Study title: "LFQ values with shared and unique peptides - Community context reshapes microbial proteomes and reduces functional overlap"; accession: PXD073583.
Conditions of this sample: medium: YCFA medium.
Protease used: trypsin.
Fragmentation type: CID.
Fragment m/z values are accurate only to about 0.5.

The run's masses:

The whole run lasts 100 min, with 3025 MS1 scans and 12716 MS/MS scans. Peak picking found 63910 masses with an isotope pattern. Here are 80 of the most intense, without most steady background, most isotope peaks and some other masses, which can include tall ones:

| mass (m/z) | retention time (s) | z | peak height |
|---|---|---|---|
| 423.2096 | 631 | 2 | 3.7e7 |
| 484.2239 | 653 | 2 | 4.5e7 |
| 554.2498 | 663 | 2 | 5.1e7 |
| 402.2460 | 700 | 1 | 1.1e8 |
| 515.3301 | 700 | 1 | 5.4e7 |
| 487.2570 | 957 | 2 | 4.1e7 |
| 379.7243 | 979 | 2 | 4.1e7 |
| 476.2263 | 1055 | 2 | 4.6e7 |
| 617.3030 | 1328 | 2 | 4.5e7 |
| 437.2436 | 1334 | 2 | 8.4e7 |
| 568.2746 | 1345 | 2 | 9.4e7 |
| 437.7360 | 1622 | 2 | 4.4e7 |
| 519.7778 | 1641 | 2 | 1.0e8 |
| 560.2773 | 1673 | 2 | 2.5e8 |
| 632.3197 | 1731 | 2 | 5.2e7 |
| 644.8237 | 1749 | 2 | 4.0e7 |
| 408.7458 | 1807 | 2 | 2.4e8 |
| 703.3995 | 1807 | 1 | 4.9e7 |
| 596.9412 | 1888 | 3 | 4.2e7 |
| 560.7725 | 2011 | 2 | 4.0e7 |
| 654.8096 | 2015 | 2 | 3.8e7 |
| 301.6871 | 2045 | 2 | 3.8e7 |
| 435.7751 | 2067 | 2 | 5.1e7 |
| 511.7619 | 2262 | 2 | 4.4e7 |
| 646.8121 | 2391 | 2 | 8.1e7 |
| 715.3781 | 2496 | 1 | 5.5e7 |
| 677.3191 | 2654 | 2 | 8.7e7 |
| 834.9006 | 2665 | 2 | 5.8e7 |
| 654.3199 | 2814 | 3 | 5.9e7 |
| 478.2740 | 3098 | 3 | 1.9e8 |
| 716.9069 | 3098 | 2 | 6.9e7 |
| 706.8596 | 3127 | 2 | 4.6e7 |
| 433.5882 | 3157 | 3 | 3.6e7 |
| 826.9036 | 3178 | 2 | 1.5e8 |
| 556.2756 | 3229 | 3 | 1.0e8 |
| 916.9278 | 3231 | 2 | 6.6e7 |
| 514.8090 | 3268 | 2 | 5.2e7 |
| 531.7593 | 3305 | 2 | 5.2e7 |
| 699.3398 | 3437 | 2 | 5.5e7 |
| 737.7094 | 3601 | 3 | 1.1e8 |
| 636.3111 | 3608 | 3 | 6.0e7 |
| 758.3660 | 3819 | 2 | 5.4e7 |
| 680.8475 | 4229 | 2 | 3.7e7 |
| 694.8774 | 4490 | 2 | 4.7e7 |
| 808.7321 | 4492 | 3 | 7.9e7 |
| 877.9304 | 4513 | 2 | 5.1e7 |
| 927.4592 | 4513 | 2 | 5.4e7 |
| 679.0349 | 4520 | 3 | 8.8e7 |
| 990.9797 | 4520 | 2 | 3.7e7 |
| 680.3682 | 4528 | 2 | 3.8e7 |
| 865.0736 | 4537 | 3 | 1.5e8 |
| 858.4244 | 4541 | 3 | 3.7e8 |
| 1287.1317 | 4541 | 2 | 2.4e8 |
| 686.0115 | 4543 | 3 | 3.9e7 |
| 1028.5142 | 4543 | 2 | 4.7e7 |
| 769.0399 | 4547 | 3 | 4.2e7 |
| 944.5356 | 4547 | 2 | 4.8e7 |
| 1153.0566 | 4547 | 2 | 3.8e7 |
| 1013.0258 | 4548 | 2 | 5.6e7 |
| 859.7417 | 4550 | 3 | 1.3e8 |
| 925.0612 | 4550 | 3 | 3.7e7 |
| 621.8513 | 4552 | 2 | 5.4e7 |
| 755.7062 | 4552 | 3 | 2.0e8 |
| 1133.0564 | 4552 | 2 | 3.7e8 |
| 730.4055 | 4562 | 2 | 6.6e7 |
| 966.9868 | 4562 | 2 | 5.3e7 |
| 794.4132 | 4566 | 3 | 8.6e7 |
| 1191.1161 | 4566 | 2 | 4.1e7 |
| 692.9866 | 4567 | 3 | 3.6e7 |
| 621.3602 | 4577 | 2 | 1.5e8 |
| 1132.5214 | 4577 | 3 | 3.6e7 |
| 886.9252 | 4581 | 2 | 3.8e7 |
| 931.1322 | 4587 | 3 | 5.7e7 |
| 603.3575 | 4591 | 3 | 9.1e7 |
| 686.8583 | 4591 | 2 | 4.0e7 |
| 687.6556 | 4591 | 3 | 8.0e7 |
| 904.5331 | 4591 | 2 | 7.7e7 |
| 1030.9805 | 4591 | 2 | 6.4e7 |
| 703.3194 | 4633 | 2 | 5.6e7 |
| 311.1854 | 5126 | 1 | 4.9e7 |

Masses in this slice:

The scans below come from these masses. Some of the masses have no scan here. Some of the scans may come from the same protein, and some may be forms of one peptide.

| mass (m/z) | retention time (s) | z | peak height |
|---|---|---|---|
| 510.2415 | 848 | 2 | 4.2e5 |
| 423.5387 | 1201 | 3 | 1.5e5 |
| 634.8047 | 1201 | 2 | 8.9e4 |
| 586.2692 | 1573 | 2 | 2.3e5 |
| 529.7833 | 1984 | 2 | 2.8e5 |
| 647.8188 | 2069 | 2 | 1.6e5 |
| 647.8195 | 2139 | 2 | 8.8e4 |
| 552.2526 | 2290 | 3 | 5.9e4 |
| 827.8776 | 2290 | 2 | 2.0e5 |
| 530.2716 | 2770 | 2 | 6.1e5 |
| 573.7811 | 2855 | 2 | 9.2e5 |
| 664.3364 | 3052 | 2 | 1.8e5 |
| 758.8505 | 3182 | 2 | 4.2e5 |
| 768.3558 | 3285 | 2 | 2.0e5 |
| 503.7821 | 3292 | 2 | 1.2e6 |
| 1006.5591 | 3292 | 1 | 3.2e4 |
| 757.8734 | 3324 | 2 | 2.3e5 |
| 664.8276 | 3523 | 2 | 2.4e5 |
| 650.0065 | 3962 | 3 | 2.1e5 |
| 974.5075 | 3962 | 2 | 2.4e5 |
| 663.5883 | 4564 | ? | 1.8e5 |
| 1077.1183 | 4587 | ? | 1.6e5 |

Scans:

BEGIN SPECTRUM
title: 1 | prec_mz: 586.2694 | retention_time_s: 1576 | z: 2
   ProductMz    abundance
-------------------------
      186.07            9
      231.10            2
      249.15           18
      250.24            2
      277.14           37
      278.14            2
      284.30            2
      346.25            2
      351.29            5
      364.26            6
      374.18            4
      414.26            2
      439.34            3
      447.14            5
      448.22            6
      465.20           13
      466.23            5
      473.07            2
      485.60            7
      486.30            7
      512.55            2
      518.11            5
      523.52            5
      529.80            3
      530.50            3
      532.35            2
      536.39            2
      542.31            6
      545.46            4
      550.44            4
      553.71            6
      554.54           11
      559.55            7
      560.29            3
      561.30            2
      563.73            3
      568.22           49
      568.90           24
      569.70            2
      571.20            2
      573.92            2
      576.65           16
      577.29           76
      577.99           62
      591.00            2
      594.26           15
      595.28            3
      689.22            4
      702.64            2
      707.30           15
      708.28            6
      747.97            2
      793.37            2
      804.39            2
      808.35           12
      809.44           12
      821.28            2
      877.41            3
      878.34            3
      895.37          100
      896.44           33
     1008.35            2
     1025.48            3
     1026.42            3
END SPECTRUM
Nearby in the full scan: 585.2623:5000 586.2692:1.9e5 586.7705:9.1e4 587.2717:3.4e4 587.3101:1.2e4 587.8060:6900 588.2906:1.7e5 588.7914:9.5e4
Fragment annotation:
ion	m/z
y3 +GM(+15.99)K	351.29
y5 +EN	594.26
y7 +TL	808.35
y8 +S	895.37
b2 +FE	277.14
b3 +S	364.26
b7	821.28
b9 +GM(+15.99)	1025.48
y8-H2O	877.41
b5-H2O	560.29
b7-NH3	804.39
b9-NH3	1008.35
a2	249.15
a7	793.37
y4 or b4	465.20
y6 or b6	707.30
precursor-H2O^2+	577.29
y5 13C	595.28
y8 13C	896.44
Match: FESTLENGM(+15.99)K
Assignment confidence: secure

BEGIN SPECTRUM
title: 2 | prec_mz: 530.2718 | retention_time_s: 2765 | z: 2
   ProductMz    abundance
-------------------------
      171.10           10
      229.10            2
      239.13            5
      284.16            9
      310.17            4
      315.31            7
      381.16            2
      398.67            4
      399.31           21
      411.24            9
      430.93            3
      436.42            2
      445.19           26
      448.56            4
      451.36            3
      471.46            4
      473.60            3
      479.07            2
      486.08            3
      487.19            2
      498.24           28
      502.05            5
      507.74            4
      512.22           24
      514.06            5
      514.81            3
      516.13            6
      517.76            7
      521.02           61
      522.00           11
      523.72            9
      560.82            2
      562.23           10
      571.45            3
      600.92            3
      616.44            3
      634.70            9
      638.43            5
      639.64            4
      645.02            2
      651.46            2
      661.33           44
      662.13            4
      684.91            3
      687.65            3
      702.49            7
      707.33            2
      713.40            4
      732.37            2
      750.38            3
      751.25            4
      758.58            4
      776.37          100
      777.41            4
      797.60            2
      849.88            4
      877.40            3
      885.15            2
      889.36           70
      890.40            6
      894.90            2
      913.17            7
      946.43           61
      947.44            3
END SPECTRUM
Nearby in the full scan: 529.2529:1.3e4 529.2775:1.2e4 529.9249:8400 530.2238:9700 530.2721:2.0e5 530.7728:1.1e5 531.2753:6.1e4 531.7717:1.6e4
Fragment annotation:
ion	m/z
y2 +YK	310.17
y3 +T	411.24
y4 +S	498.24
y5 +Y	661.33
y6 +D	776.37
y7 +L	889.36
y7^2+	445.19
y8 +G	946.43
b2 +LG	171.10
b3 +L	284.16
b4 +D	399.31
b5 +Y	562.23
b7 +ST	750.38
b4-H2O	381.16
b7-H2O	732.37
precursor-H2O^2+	521.02
y5 13C	662.13
y6 13C	777.41
y7 13C	890.40
y8 13C	947.44
Match: LGLDYSTYK
Assignment confidence: secure

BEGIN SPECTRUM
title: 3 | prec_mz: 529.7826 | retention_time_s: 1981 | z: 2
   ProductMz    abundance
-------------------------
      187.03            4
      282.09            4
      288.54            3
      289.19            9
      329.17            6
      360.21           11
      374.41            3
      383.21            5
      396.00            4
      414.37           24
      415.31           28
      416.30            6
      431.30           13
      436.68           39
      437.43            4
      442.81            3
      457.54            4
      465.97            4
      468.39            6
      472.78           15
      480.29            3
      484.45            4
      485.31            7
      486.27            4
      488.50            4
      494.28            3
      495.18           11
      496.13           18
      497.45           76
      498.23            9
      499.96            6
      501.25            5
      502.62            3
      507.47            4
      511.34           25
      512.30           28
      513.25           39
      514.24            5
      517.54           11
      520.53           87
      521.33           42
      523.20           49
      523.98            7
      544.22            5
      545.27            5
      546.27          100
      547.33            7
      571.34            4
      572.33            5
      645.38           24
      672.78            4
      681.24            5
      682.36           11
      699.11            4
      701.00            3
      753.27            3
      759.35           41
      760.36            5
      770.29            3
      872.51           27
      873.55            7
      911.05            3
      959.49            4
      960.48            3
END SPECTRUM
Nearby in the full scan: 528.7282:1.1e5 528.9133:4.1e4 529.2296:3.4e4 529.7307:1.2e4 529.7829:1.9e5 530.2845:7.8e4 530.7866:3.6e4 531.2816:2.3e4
Fragment annotation:
ion	m/z
y2 +NR	289.19
y3 +A	360.21
y4 +A	431.30
y5 +D	546.27
y6 +V	645.38
y7 +N	759.35
y8 +L	872.51
y8^2+	436.68
y9 +S	959.49
y9^2+	480.29
b4	414.37
b5 +V	513.25
b7-NH3	682.36
a5	485.31
precursor-H2O^2+	520.53
b5 13C	514.24
y5 13C	547.33
y7 13C	760.36
y8 13C	873.55
Match: VSLNVDAANR
Assignment confidence: secure

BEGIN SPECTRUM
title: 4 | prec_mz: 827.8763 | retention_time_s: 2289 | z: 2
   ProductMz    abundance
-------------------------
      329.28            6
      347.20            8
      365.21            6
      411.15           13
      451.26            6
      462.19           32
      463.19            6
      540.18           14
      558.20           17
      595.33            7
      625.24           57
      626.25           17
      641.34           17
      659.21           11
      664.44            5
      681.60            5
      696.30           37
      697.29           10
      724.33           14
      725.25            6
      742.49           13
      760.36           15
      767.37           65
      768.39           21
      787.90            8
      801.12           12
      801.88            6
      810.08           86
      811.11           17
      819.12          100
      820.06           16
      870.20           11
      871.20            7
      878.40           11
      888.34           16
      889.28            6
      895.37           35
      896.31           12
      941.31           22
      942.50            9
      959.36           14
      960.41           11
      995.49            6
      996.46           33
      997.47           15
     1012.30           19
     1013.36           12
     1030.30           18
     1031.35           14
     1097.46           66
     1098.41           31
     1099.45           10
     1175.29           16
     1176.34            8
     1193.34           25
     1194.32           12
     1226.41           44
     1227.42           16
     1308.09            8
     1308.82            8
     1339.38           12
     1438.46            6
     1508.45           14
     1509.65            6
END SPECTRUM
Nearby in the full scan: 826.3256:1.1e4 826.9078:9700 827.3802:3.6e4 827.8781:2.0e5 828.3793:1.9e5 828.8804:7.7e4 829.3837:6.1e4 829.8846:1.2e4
Fragment annotation:
ion	m/z
y3 +EAK	347.20
y4 +D	462.19
y5 +Y	625.24
y6 +A	696.30
y7 +A	767.37
y8 +Q	895.37
y9 +T	996.46
y10 +T	1097.46
y11 +E	1226.41
b5	558.20
b6 +T	659.21
b7 +T	760.36
b8 +Q	888.34
b9 +A	959.36
b10 +A	1030.30
y3-H2O	329.28
y8-NH3	878.40
b4-H2O	411.15
b5-H2O	540.18
b6-H2O	641.34
b9-H2O	941.31
precursor-H2O^2+	819.12
y4 13C	463.19
y5 13C	626.25
y6 13C	697.29
y7 13C	768.39
b8 13C	889.28
y8 13C	896.31
b9-H2O 13C	942.50
b9 13C	960.41
y9 13C	997.47
b10 13C	1031.35
y10 13C	1098.41
y11 13C	1227.42
Match: EGEIETTQAAYDEAK
Assignment confidence: secure

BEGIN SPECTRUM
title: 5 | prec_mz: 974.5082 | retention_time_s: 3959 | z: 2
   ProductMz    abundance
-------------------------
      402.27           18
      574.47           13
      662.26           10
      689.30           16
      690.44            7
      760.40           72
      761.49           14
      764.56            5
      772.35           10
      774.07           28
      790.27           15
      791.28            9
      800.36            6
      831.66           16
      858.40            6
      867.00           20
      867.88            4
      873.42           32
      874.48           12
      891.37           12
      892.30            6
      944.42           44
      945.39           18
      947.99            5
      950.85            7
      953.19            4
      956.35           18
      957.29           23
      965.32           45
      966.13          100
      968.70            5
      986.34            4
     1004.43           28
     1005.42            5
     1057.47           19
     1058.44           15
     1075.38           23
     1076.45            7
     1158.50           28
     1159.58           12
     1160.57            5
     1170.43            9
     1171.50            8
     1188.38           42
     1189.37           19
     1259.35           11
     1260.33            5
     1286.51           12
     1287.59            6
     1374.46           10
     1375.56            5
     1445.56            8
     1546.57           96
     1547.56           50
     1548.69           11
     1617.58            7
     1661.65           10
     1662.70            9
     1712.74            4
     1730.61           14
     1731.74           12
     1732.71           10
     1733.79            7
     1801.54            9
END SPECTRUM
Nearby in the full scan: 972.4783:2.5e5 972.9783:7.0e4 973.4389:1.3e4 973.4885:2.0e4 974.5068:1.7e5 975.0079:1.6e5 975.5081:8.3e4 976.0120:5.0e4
Fragment annotation:
ion	m/z
y4	402.27
y6 +AT	574.47
y7 +D	689.30
y8 +A	760.40
y9 +I	873.42
y10 +A	944.42
y11 +L	1057.47
y12 +T	1158.50
y13 +Q	1286.51
y15^2+ +PY	774.07
y16 +D	1661.65
y16^2+	831.66
y17^2+ +A	867.00
b6	662.26
b7 +Q	790.27
b8 +T	891.37
b9 +L	1004.43
b10 +A	1075.38
b11 +I	1188.38
b12 +A	1259.35
b13 +D	1374.46
b14 +A	1445.56
b16 +TA	1617.58
b17 +I	1730.61
b18 +A	1801.54
b7-H2O	772.35
b9-H2O	986.34
b11-H2O	1170.43
b17-H2O	1712.74
y15 or b15	1546.57
precursor-H2O^2+	965.32
y7 13C	690.44
y8 13C	761.49
b7 13C	791.28
y9 13C	874.48
b8 13C	892.30
y10 13C	945.39
b9 13C	1005.42
b10 13C	1076.45
y12 13C	1159.58
b11 13C	1189.37
b12 13C	1260.33
y13 13C	1287.59
b13 13C	1375.56
y16 13C	1662.70
b17 13C	1731.74
Match: SQADPYQTLAIADATAIAK
Assignment confidence: secure

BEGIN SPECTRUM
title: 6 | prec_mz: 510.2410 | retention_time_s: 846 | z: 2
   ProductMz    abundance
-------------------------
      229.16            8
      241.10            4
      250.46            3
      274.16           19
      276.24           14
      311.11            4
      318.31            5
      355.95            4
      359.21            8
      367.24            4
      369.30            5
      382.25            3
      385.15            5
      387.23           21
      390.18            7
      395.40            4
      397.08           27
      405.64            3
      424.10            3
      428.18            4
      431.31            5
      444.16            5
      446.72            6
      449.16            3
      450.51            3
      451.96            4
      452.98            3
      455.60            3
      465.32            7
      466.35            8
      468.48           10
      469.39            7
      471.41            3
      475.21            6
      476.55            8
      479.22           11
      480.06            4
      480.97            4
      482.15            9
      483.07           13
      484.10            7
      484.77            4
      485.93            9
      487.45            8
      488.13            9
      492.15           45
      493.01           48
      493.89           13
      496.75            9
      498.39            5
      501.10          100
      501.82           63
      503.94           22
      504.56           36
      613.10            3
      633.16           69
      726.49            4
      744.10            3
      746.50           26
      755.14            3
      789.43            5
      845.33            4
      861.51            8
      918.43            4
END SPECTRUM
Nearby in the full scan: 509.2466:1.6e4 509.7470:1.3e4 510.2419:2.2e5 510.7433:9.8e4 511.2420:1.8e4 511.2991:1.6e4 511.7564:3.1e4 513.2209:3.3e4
Fragment annotation:
ion	m/z
y2 +TR	276.24
y3 +N	390.18
y4 +N	504.56
y5 +E	633.16
y6 +L	746.50
y7 +D	861.51
y8 +G	918.43
b3 +TGD	274.16
b4 +L	387.23
b8	845.33
b4-H2O	369.30
b5-H2O	498.39
b7-H2O	726.49
a4	359.21
precursor-H2O^2+	501.10
Match: TGDLENNTR
Assignment confidence: secure

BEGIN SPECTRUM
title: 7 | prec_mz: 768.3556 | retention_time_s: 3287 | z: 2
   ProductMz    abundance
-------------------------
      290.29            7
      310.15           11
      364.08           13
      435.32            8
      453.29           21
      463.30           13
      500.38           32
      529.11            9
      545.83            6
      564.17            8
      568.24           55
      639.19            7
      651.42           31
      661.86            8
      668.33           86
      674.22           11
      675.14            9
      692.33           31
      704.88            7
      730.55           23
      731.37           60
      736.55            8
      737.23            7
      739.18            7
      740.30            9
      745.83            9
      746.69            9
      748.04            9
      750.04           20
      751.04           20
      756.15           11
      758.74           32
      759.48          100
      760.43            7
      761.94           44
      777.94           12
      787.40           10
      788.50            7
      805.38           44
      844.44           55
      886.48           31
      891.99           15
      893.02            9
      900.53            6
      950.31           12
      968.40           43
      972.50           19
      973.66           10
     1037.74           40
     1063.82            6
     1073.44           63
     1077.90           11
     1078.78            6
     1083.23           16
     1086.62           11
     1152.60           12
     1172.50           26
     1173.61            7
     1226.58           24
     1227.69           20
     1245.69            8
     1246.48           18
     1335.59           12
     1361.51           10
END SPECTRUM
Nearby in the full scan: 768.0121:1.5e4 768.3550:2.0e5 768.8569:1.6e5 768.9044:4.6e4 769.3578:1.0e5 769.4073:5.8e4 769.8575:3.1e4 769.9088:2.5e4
Fragment annotation:
ion	m/z
y2 +DR	290.29
y3 +Y	453.29
y4 +D	568.24
y5 +Y	731.37
y6 +L	844.44
y7 +Q	972.50
y8 +T	1073.44
y9 +V	1172.50
y10 +Y	1335.59
y10^2+	668.33
b3 +AEY	364.08
b4 +V	463.30
b5 +T	564.17
b6 +Q	692.33
b7 +L	805.38
b8 +Y	968.40
b10 +DY	1246.48
b11 +D	1361.51
b6-H2O	674.22
b7-H2O	787.40
b8-H2O	950.31
precursor-H2O^2+	759.48
y7 13C	973.66
y9 13C	1173.61
Match: AEYVTQLYDYDR
Assignment confidence: secure

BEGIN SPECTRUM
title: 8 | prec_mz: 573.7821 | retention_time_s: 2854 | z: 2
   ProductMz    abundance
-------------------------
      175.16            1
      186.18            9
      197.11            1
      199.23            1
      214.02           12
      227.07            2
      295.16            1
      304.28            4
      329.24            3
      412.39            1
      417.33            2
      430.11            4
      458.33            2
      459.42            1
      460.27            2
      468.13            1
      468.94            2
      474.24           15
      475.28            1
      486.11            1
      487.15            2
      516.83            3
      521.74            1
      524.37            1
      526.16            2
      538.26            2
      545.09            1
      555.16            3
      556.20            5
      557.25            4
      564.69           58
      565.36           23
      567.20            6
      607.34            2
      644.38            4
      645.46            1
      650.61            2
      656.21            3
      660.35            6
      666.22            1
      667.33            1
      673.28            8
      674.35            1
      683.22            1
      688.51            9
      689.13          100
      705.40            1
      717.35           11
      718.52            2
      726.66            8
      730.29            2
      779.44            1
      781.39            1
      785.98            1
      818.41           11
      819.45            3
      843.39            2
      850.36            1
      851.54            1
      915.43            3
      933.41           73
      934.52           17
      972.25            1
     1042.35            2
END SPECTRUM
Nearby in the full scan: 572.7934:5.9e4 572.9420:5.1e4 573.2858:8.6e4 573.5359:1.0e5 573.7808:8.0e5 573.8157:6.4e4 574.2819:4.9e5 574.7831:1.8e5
Fragment annotation:
ion	m/z
y2 +ER	304.28
y3 +L	417.33
y4 +G	474.24
y5 +W	660.35
y6 +G	717.35
y7 +T	818.41
y8 +D	933.41
y9^2+ +V	516.83
b2 +NV	214.02
b3 +D	329.24
b4 +T	430.11
b5 +G	487.15
b6 +W	673.28
b7 +G	730.29
b8 +L	843.39
y8-H2O	915.43
y8-H2O^2+	458.33
b6-NH3	656.21
a2	186.18
precursor-H2O^2+	564.69
y4 13C	475.28
b6 13C	674.35
y6 13C	718.52
y7 13C	819.45
y8 13C	934.52
Match: NVDTGWGLER
Assignment confidence: secure

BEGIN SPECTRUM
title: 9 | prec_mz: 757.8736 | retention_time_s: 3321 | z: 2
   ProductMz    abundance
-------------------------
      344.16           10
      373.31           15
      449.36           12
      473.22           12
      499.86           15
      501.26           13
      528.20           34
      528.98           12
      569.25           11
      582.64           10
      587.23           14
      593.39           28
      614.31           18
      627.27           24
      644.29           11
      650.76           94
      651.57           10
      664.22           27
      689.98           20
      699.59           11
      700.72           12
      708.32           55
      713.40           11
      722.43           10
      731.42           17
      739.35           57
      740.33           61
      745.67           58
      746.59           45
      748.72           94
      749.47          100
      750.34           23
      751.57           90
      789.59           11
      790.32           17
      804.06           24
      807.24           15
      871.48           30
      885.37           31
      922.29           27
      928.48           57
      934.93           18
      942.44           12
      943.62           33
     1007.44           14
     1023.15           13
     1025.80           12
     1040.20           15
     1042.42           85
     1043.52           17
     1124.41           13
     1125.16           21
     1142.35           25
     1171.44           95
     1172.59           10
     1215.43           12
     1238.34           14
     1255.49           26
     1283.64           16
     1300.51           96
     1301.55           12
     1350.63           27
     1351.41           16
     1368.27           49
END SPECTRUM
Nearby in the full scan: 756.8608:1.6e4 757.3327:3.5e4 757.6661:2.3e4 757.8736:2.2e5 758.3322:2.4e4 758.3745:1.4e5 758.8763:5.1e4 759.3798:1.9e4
Fragment annotation:
ion	m/z
y3 +LLK	373.31
y5 +GY	593.39
y6 +D	708.32
y7 +Y	871.48
y8 +G	928.48
y9 +N	1042.42
y10 +E	1171.44
y11 +E	1300.51
y11^2+	650.76
b3 +TLE	344.16
b4 +E	473.22
b5 +N	587.23
b6 +G	644.29
b7 +Y	807.24
b8 +D	922.29
b10 +GY	1142.35
b11 +L	1255.49
b5-H2O	569.25
b6-NH3	627.27
b7-NH3	790.32
b10-H2O	1124.41
b11-NH3	1238.34
b12-H2O	1350.63
precursor-H2O^2+	748.72
y9 13C	1043.52
y10 13C	1172.59
y11 13C	1301.55
Match: TLEENGYDGYLLK
Assignment confidence: secure

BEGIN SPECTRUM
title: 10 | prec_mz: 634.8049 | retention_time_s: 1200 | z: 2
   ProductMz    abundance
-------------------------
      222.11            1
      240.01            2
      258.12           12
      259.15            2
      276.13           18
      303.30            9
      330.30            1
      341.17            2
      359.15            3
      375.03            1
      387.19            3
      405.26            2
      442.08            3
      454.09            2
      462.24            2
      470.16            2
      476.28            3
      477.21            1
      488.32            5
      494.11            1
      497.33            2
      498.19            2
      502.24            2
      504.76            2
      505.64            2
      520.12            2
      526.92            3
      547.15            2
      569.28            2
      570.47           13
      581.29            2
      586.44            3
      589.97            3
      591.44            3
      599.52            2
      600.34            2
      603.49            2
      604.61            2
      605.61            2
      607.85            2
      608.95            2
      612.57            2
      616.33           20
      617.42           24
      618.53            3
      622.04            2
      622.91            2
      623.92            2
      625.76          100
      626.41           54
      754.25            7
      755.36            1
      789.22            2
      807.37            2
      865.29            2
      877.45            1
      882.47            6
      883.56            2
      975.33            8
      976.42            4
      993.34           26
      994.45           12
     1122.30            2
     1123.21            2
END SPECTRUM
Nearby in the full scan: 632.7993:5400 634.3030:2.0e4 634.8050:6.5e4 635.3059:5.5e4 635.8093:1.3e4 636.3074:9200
Fragment annotation:
ion	m/z
y2 +EK	276.13
y5 +EAD	591.44
y6 +Y	754.25
y7 +K	882.47
y9^2+ +GI	526.92
y10^2+ +S	570.47
b4	387.19
b9	993.34
b9-H2O	975.33
a4	359.15
y2-H2O or b5^2+	258.12
precursor-H2O^2+	625.76
y6 13C	755.36
y7 13C	883.56
b9 13C	994.45
Match: ESGIKYEADEK
Assignment confidence: secure

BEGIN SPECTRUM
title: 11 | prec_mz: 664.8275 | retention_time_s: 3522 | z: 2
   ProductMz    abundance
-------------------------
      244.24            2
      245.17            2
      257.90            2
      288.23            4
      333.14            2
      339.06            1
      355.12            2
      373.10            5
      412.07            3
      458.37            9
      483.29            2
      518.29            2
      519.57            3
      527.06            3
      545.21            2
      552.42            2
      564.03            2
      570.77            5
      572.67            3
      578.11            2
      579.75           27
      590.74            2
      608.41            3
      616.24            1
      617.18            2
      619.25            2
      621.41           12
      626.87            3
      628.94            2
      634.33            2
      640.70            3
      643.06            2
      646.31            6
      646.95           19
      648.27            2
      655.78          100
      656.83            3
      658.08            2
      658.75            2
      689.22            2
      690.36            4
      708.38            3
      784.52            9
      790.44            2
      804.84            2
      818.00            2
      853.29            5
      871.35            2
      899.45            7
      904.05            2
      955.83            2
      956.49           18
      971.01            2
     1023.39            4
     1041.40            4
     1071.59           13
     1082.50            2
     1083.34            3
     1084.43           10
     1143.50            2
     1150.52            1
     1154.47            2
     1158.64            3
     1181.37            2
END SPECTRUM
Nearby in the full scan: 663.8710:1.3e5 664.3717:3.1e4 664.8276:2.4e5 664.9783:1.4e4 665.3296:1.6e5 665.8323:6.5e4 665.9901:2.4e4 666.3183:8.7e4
Fragment annotation:
ion	m/z
y2 +IR	288.23
y4 +GI	458.37
y5 +Y	621.41
y6 +Y	784.52
y7 +D	899.45
y8 +G	956.49
y9 +N(+0.98)	1071.59
y10 +S	1158.64
y10^2+	579.75
y11^2+ +G	608.41
b4	373.10
b6 +GD	545.21
b7 +Y	708.38
b8 +Y	871.35
b10 +GI	1041.40
b4-H2O	355.12
b5-H2O	412.07
b7-H2O	690.36
b8-H2O	853.29
b10-H2O	1023.39
precursor-H2O^2+	655.78
Match: LGSN(+0.98)GDYYGIIR
Assignment confidence: secure

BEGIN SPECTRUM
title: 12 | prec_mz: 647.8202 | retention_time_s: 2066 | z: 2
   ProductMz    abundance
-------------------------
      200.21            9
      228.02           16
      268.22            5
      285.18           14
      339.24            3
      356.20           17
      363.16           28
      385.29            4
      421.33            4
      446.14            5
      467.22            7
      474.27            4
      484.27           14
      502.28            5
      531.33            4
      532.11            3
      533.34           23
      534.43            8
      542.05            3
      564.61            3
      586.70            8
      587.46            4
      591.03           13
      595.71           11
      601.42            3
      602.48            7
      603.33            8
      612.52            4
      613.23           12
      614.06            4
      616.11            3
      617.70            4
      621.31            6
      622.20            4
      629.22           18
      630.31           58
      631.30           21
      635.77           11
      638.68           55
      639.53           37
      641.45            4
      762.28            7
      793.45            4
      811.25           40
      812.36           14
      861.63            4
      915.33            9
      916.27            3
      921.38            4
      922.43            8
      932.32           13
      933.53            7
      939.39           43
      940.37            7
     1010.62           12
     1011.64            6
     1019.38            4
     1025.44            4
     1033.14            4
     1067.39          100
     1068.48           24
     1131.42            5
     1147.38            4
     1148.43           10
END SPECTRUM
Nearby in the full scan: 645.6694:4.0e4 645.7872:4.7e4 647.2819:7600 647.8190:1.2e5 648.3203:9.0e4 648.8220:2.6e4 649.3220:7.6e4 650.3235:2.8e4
Fragment annotation:
ion	m/z
y3 +SEK	363.16
y5 +GI	533.34
y7 +YN(+0.98)	811.25
y8 +Q	939.39
y9 +A	1010.62
y10 +G	1067.39
y11^2+ +L	591.03
b2 +NL	228.02
b3 +G	285.18
b4 +A	356.20
b5 +Q	484.27
b7 +YN(+0.98)	762.28
b9 +GI	932.32
b10 +S	1019.38
b11 +E	1148.43
y7-H2O	793.45
y8-H2O	921.38
y8-NH3	922.43
b3-NH3	268.22
b4-NH3	339.24
b5-NH3	467.22
b6-H2O	629.22
b9-NH3	915.33
b11-NH3	1131.42
a2	200.21
b6-NH3 or y6-H2O	630.31
precursor-H2O^2+	638.68
y7 13C	812.36
b9-NH3 13C	916.27
y8 13C	940.37
y9 13C	1011.64
y10 13C	1068.48
Match: NLGAQYN(+0.98)GISEK
Assignment confidence: probable

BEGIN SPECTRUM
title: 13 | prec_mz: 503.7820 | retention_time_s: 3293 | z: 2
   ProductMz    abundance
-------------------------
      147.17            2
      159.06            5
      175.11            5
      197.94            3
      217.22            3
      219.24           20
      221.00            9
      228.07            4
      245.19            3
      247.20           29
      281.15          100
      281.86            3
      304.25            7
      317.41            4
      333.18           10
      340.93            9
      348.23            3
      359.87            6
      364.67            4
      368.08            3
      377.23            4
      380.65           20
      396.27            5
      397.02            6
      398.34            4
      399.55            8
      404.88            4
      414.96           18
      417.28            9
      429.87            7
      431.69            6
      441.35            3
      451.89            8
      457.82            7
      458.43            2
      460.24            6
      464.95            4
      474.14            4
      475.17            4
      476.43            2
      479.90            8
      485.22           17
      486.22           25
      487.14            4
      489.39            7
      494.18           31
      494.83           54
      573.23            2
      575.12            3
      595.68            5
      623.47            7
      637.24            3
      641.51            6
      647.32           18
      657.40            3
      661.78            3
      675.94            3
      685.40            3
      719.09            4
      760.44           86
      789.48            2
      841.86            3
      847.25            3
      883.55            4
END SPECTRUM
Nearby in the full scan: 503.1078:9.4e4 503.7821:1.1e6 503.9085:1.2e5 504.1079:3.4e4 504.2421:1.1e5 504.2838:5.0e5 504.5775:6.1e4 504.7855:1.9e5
Fragment annotation:
ion	m/z
y1 +R	175.11
y2 +E	304.25
y3 +L	417.28
y5 +TE	647.32
y6 +L	760.44
y6^2+	380.65
b2 +FV	247.20
b6-H2O	685.40
a2	219.24
precursor-H2O^2+	494.83
Match: FVLTELER
Assignment confidence: secure

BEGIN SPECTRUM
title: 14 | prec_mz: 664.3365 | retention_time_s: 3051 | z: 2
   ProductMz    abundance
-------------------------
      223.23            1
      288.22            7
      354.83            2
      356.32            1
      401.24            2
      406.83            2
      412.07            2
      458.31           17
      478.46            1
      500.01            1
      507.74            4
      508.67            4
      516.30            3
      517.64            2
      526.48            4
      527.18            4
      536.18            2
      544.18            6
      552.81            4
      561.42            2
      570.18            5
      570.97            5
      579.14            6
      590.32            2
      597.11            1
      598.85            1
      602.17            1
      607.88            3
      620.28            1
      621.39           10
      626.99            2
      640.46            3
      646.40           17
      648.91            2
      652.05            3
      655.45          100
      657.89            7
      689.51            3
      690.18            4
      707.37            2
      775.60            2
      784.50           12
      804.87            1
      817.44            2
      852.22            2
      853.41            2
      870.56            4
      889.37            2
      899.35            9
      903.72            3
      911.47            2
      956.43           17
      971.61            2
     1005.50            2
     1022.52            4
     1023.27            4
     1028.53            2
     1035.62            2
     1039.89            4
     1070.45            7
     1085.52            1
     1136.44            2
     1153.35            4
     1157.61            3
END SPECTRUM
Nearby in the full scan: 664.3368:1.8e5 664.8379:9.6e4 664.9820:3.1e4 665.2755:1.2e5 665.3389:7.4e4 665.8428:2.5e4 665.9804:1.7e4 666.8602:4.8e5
Compared with scan 11, the neutral mass is about 0.98 Da lighter. Recurring here: that scan's y2, y4, y5, y6, y7 and y8.
Fragment annotation:
ion	m/z
y2 +IR	288.22
y4 +GI	458.31
y5 +Y	621.39
y6 +Y	784.50
y7 +D	899.35
y8 +G	956.43
y9 +N	1070.45
y10 +S	1157.61
y11^2+ +G	607.88
b6	544.18
b7 +Y	707.37
b11	1153.35
b5-NH3	412.07
b6-NH3	527.18
b7-NH3	690.18
b10-H2O	1022.52
a6	516.30
precursor-H2O^2+	655.45
Match: LGSNGDYYGIIR
Assignment confidence: secure

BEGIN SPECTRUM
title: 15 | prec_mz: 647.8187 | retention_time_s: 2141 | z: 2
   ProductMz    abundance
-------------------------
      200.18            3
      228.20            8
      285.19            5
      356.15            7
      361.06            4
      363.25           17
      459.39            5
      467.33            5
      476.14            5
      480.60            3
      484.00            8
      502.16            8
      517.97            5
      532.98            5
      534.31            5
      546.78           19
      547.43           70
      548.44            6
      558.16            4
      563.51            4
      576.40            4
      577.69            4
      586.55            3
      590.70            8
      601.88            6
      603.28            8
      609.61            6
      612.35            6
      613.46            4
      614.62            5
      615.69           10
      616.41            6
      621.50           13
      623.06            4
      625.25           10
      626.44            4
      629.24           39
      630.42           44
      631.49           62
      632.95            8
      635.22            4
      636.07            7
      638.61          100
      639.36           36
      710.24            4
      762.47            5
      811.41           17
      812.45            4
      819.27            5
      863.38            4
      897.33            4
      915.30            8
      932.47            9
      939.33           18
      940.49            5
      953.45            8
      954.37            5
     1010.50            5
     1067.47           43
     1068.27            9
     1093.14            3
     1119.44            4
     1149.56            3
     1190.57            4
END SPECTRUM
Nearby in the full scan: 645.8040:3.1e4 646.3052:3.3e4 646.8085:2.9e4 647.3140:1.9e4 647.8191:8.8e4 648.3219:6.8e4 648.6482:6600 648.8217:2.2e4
Same precursor as scan 12. Shared peaks include that scan's b7, b9, y3, y7, y8, y9, y10 and y11^2+.
Fragment annotation:
ion	m/z
y3 +SEK	363.25
y7	811.41
y8 +Q	939.33
y9 +A	1010.50
y10 +G	1067.47
y10^2+	534.31
y11^2+ +L	590.70
b2 +NL	228.20
b3 +G	285.19
b4 +A	356.15
b7 +QYN(+0.98)	762.47
b8 +G	819.27
b9 +I	932.47
b5-NH3	467.33
b6-H2O	629.24
a2	200.18
precursor-H2O^2+	638.61
y7 13C	812.45
y8 13C	940.49
y10 13C	1068.27
Match: NLGAQYN(+0.98)GISEK
Assignment confidence: probable

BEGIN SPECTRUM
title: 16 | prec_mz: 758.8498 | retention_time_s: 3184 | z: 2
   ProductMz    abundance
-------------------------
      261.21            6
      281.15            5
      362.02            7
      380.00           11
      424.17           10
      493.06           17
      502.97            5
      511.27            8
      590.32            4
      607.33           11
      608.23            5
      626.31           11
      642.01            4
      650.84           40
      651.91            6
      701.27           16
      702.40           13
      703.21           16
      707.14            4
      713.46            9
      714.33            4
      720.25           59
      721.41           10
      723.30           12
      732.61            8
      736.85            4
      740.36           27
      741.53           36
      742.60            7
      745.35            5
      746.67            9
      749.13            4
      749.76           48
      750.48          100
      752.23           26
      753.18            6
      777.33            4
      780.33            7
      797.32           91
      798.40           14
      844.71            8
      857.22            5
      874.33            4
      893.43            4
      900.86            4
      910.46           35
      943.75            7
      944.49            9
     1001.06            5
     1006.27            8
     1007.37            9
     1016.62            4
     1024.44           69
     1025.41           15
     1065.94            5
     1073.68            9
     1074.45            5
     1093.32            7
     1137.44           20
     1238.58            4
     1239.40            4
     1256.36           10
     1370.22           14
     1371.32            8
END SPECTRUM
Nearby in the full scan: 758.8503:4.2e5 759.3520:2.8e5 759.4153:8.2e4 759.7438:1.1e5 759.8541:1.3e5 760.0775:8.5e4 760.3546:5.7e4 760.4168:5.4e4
Fragment annotation:
ion	m/z
y2 +NK	261.21
y3 +Y	424.17
y4 +S	511.27
y5 +D	626.31
y6 +N	740.36
y7 +G	797.32
y8 +L	910.46
y9 +N	1024.44
y10 +L	1137.44
y11^2+ +Y	650.84
y12^2+ +T	701.27
b3 +DTY	380.00
b4 +L	493.06
b5 +N	607.33
b6 +L	720.25
b7 +G	777.33
b9 +ND	1006.27
b10 +S	1093.32
b11 +Y	1256.36
y6-NH3	723.30
y7-NH3	780.33
y8-NH3	893.43
y9-NH3	1007.37
b3-H2O	362.02
b5-NH3	590.32
b6-NH3	703.21
b8-NH3	874.33
b11-H2O	1238.58
b11-NH3	1239.40
precursor-H2O^2+	749.76
b6 13C	721.41
y7 13C	798.40
y9 13C	1025.41
Match: DTYLNLGNDSYNK
Assignment confidence: secure

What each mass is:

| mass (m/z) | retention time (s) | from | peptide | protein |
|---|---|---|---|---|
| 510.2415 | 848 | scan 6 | TGDLENNTR | Transcriptional attenuator, LytR family (A0A1M6A095) |
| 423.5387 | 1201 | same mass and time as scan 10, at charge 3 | ESGIKYEADEK | alaS |
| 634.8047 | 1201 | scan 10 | ESGIKYEADEK | alaS |
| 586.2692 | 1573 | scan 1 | FESTLENGM(+15.99)K | alaS |
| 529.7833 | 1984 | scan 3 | VSLNVDAANR | alaS |
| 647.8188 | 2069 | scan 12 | NLGAQYN(+0.98)GISEK | N-acetylmuramoyl-L-alanine amidase (A0A1M5ZFY1) |
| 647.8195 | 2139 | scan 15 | NLGAQYN(+0.98)GISEK | N-acetylmuramoyl-L-alanine amidase (A0A1M5ZFY1) |
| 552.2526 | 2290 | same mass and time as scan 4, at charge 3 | EGEIETTQAAYDEAK | Cell wall-associated hydrolase, NlpC family (A0A1M6A0W0) |
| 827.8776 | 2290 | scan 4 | EGEIETTQAAYDEAK | Cell wall-associated hydrolase, NlpC family (A0A1M6A0W0) |
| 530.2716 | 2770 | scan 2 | LGLDYSTYK | N-acetylmuramoyl-L-alanine amidase (A0A1M5ZFY1) |
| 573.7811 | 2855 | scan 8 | NVDTGWGLER | alaS |
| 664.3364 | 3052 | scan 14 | LGSNGDYYGIIR | N-acetylmuramoyl-L-alanine amidase (A0A1M5ZFY1) |
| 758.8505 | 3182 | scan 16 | DTYLNLGNDSYNK | Transcriptional attenuator, LytR family (A0A1M6A095) |
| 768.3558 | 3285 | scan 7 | AEYVTQLYDYDR | Cell wall-associated hydrolase, NlpC family (A0A1M6A0W0) |
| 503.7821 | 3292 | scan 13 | FVLTELER | alaS |
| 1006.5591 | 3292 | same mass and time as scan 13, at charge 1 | FVLTELER | alaS |
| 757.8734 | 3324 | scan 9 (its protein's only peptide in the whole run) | TLEENGYDGYLLK | Tagaturonate reductase (A0A1M6FZE2) (rests on one peptide) |
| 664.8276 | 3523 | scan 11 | LGSN(+0.98)GDYYGIIR | N-acetylmuramoyl-L-alanine amidase (A0A1M5ZFY1) |
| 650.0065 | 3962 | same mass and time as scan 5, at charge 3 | SQADPYQTLAIADATAIAK | N-acetylmuramoyl-L-alanine amidase (A0A1M5ZFY1) |
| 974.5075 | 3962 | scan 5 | SQADPYQTLAIADATAIAK | N-acetylmuramoyl-L-alanine amidase (A0A1M5ZFY1) |
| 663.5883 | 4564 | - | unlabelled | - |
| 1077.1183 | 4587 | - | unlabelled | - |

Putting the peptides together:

- Scans 1, 3, 8, 10 and 13: 5 peptides of Alanine--tRNA ligase (alaS, A0A1M5ZIY5, Butyrivibrio fibrisolvens). These scans cover residues 224-233, 260-270, 351-358, 363-372 and 555-564 of its 884 residues.
- Scans 2, 5, 11, 12, 14 and 15: 4 peptides of N-acetylmuramoyl-L-alanine amidase (SAMN02745229_02249, A0A1M5ZFY1, Butyrivibrio fibrisolvens). These scans cover residues 54-65, 169-180, 208-226 and 235-243 of its 351 residues.
- Scans 4 and 7: 2 peptides of Cell wall-associated hydrolase, NlpC family (SAMN02745229_02860, A0A1M6A0W0, Butyrivibrio fibrisolvens). These scans cover residues 98-112 and 154-165 of its 415 residues.
- Scans 6 and 16: 2 peptides of Transcriptional attenuator, LytR family (SAMN02745229_02852, A0A1M6A095, Butyrivibrio fibrisolvens). These scans cover residues 100-108 and 132-144 of its 523 residues.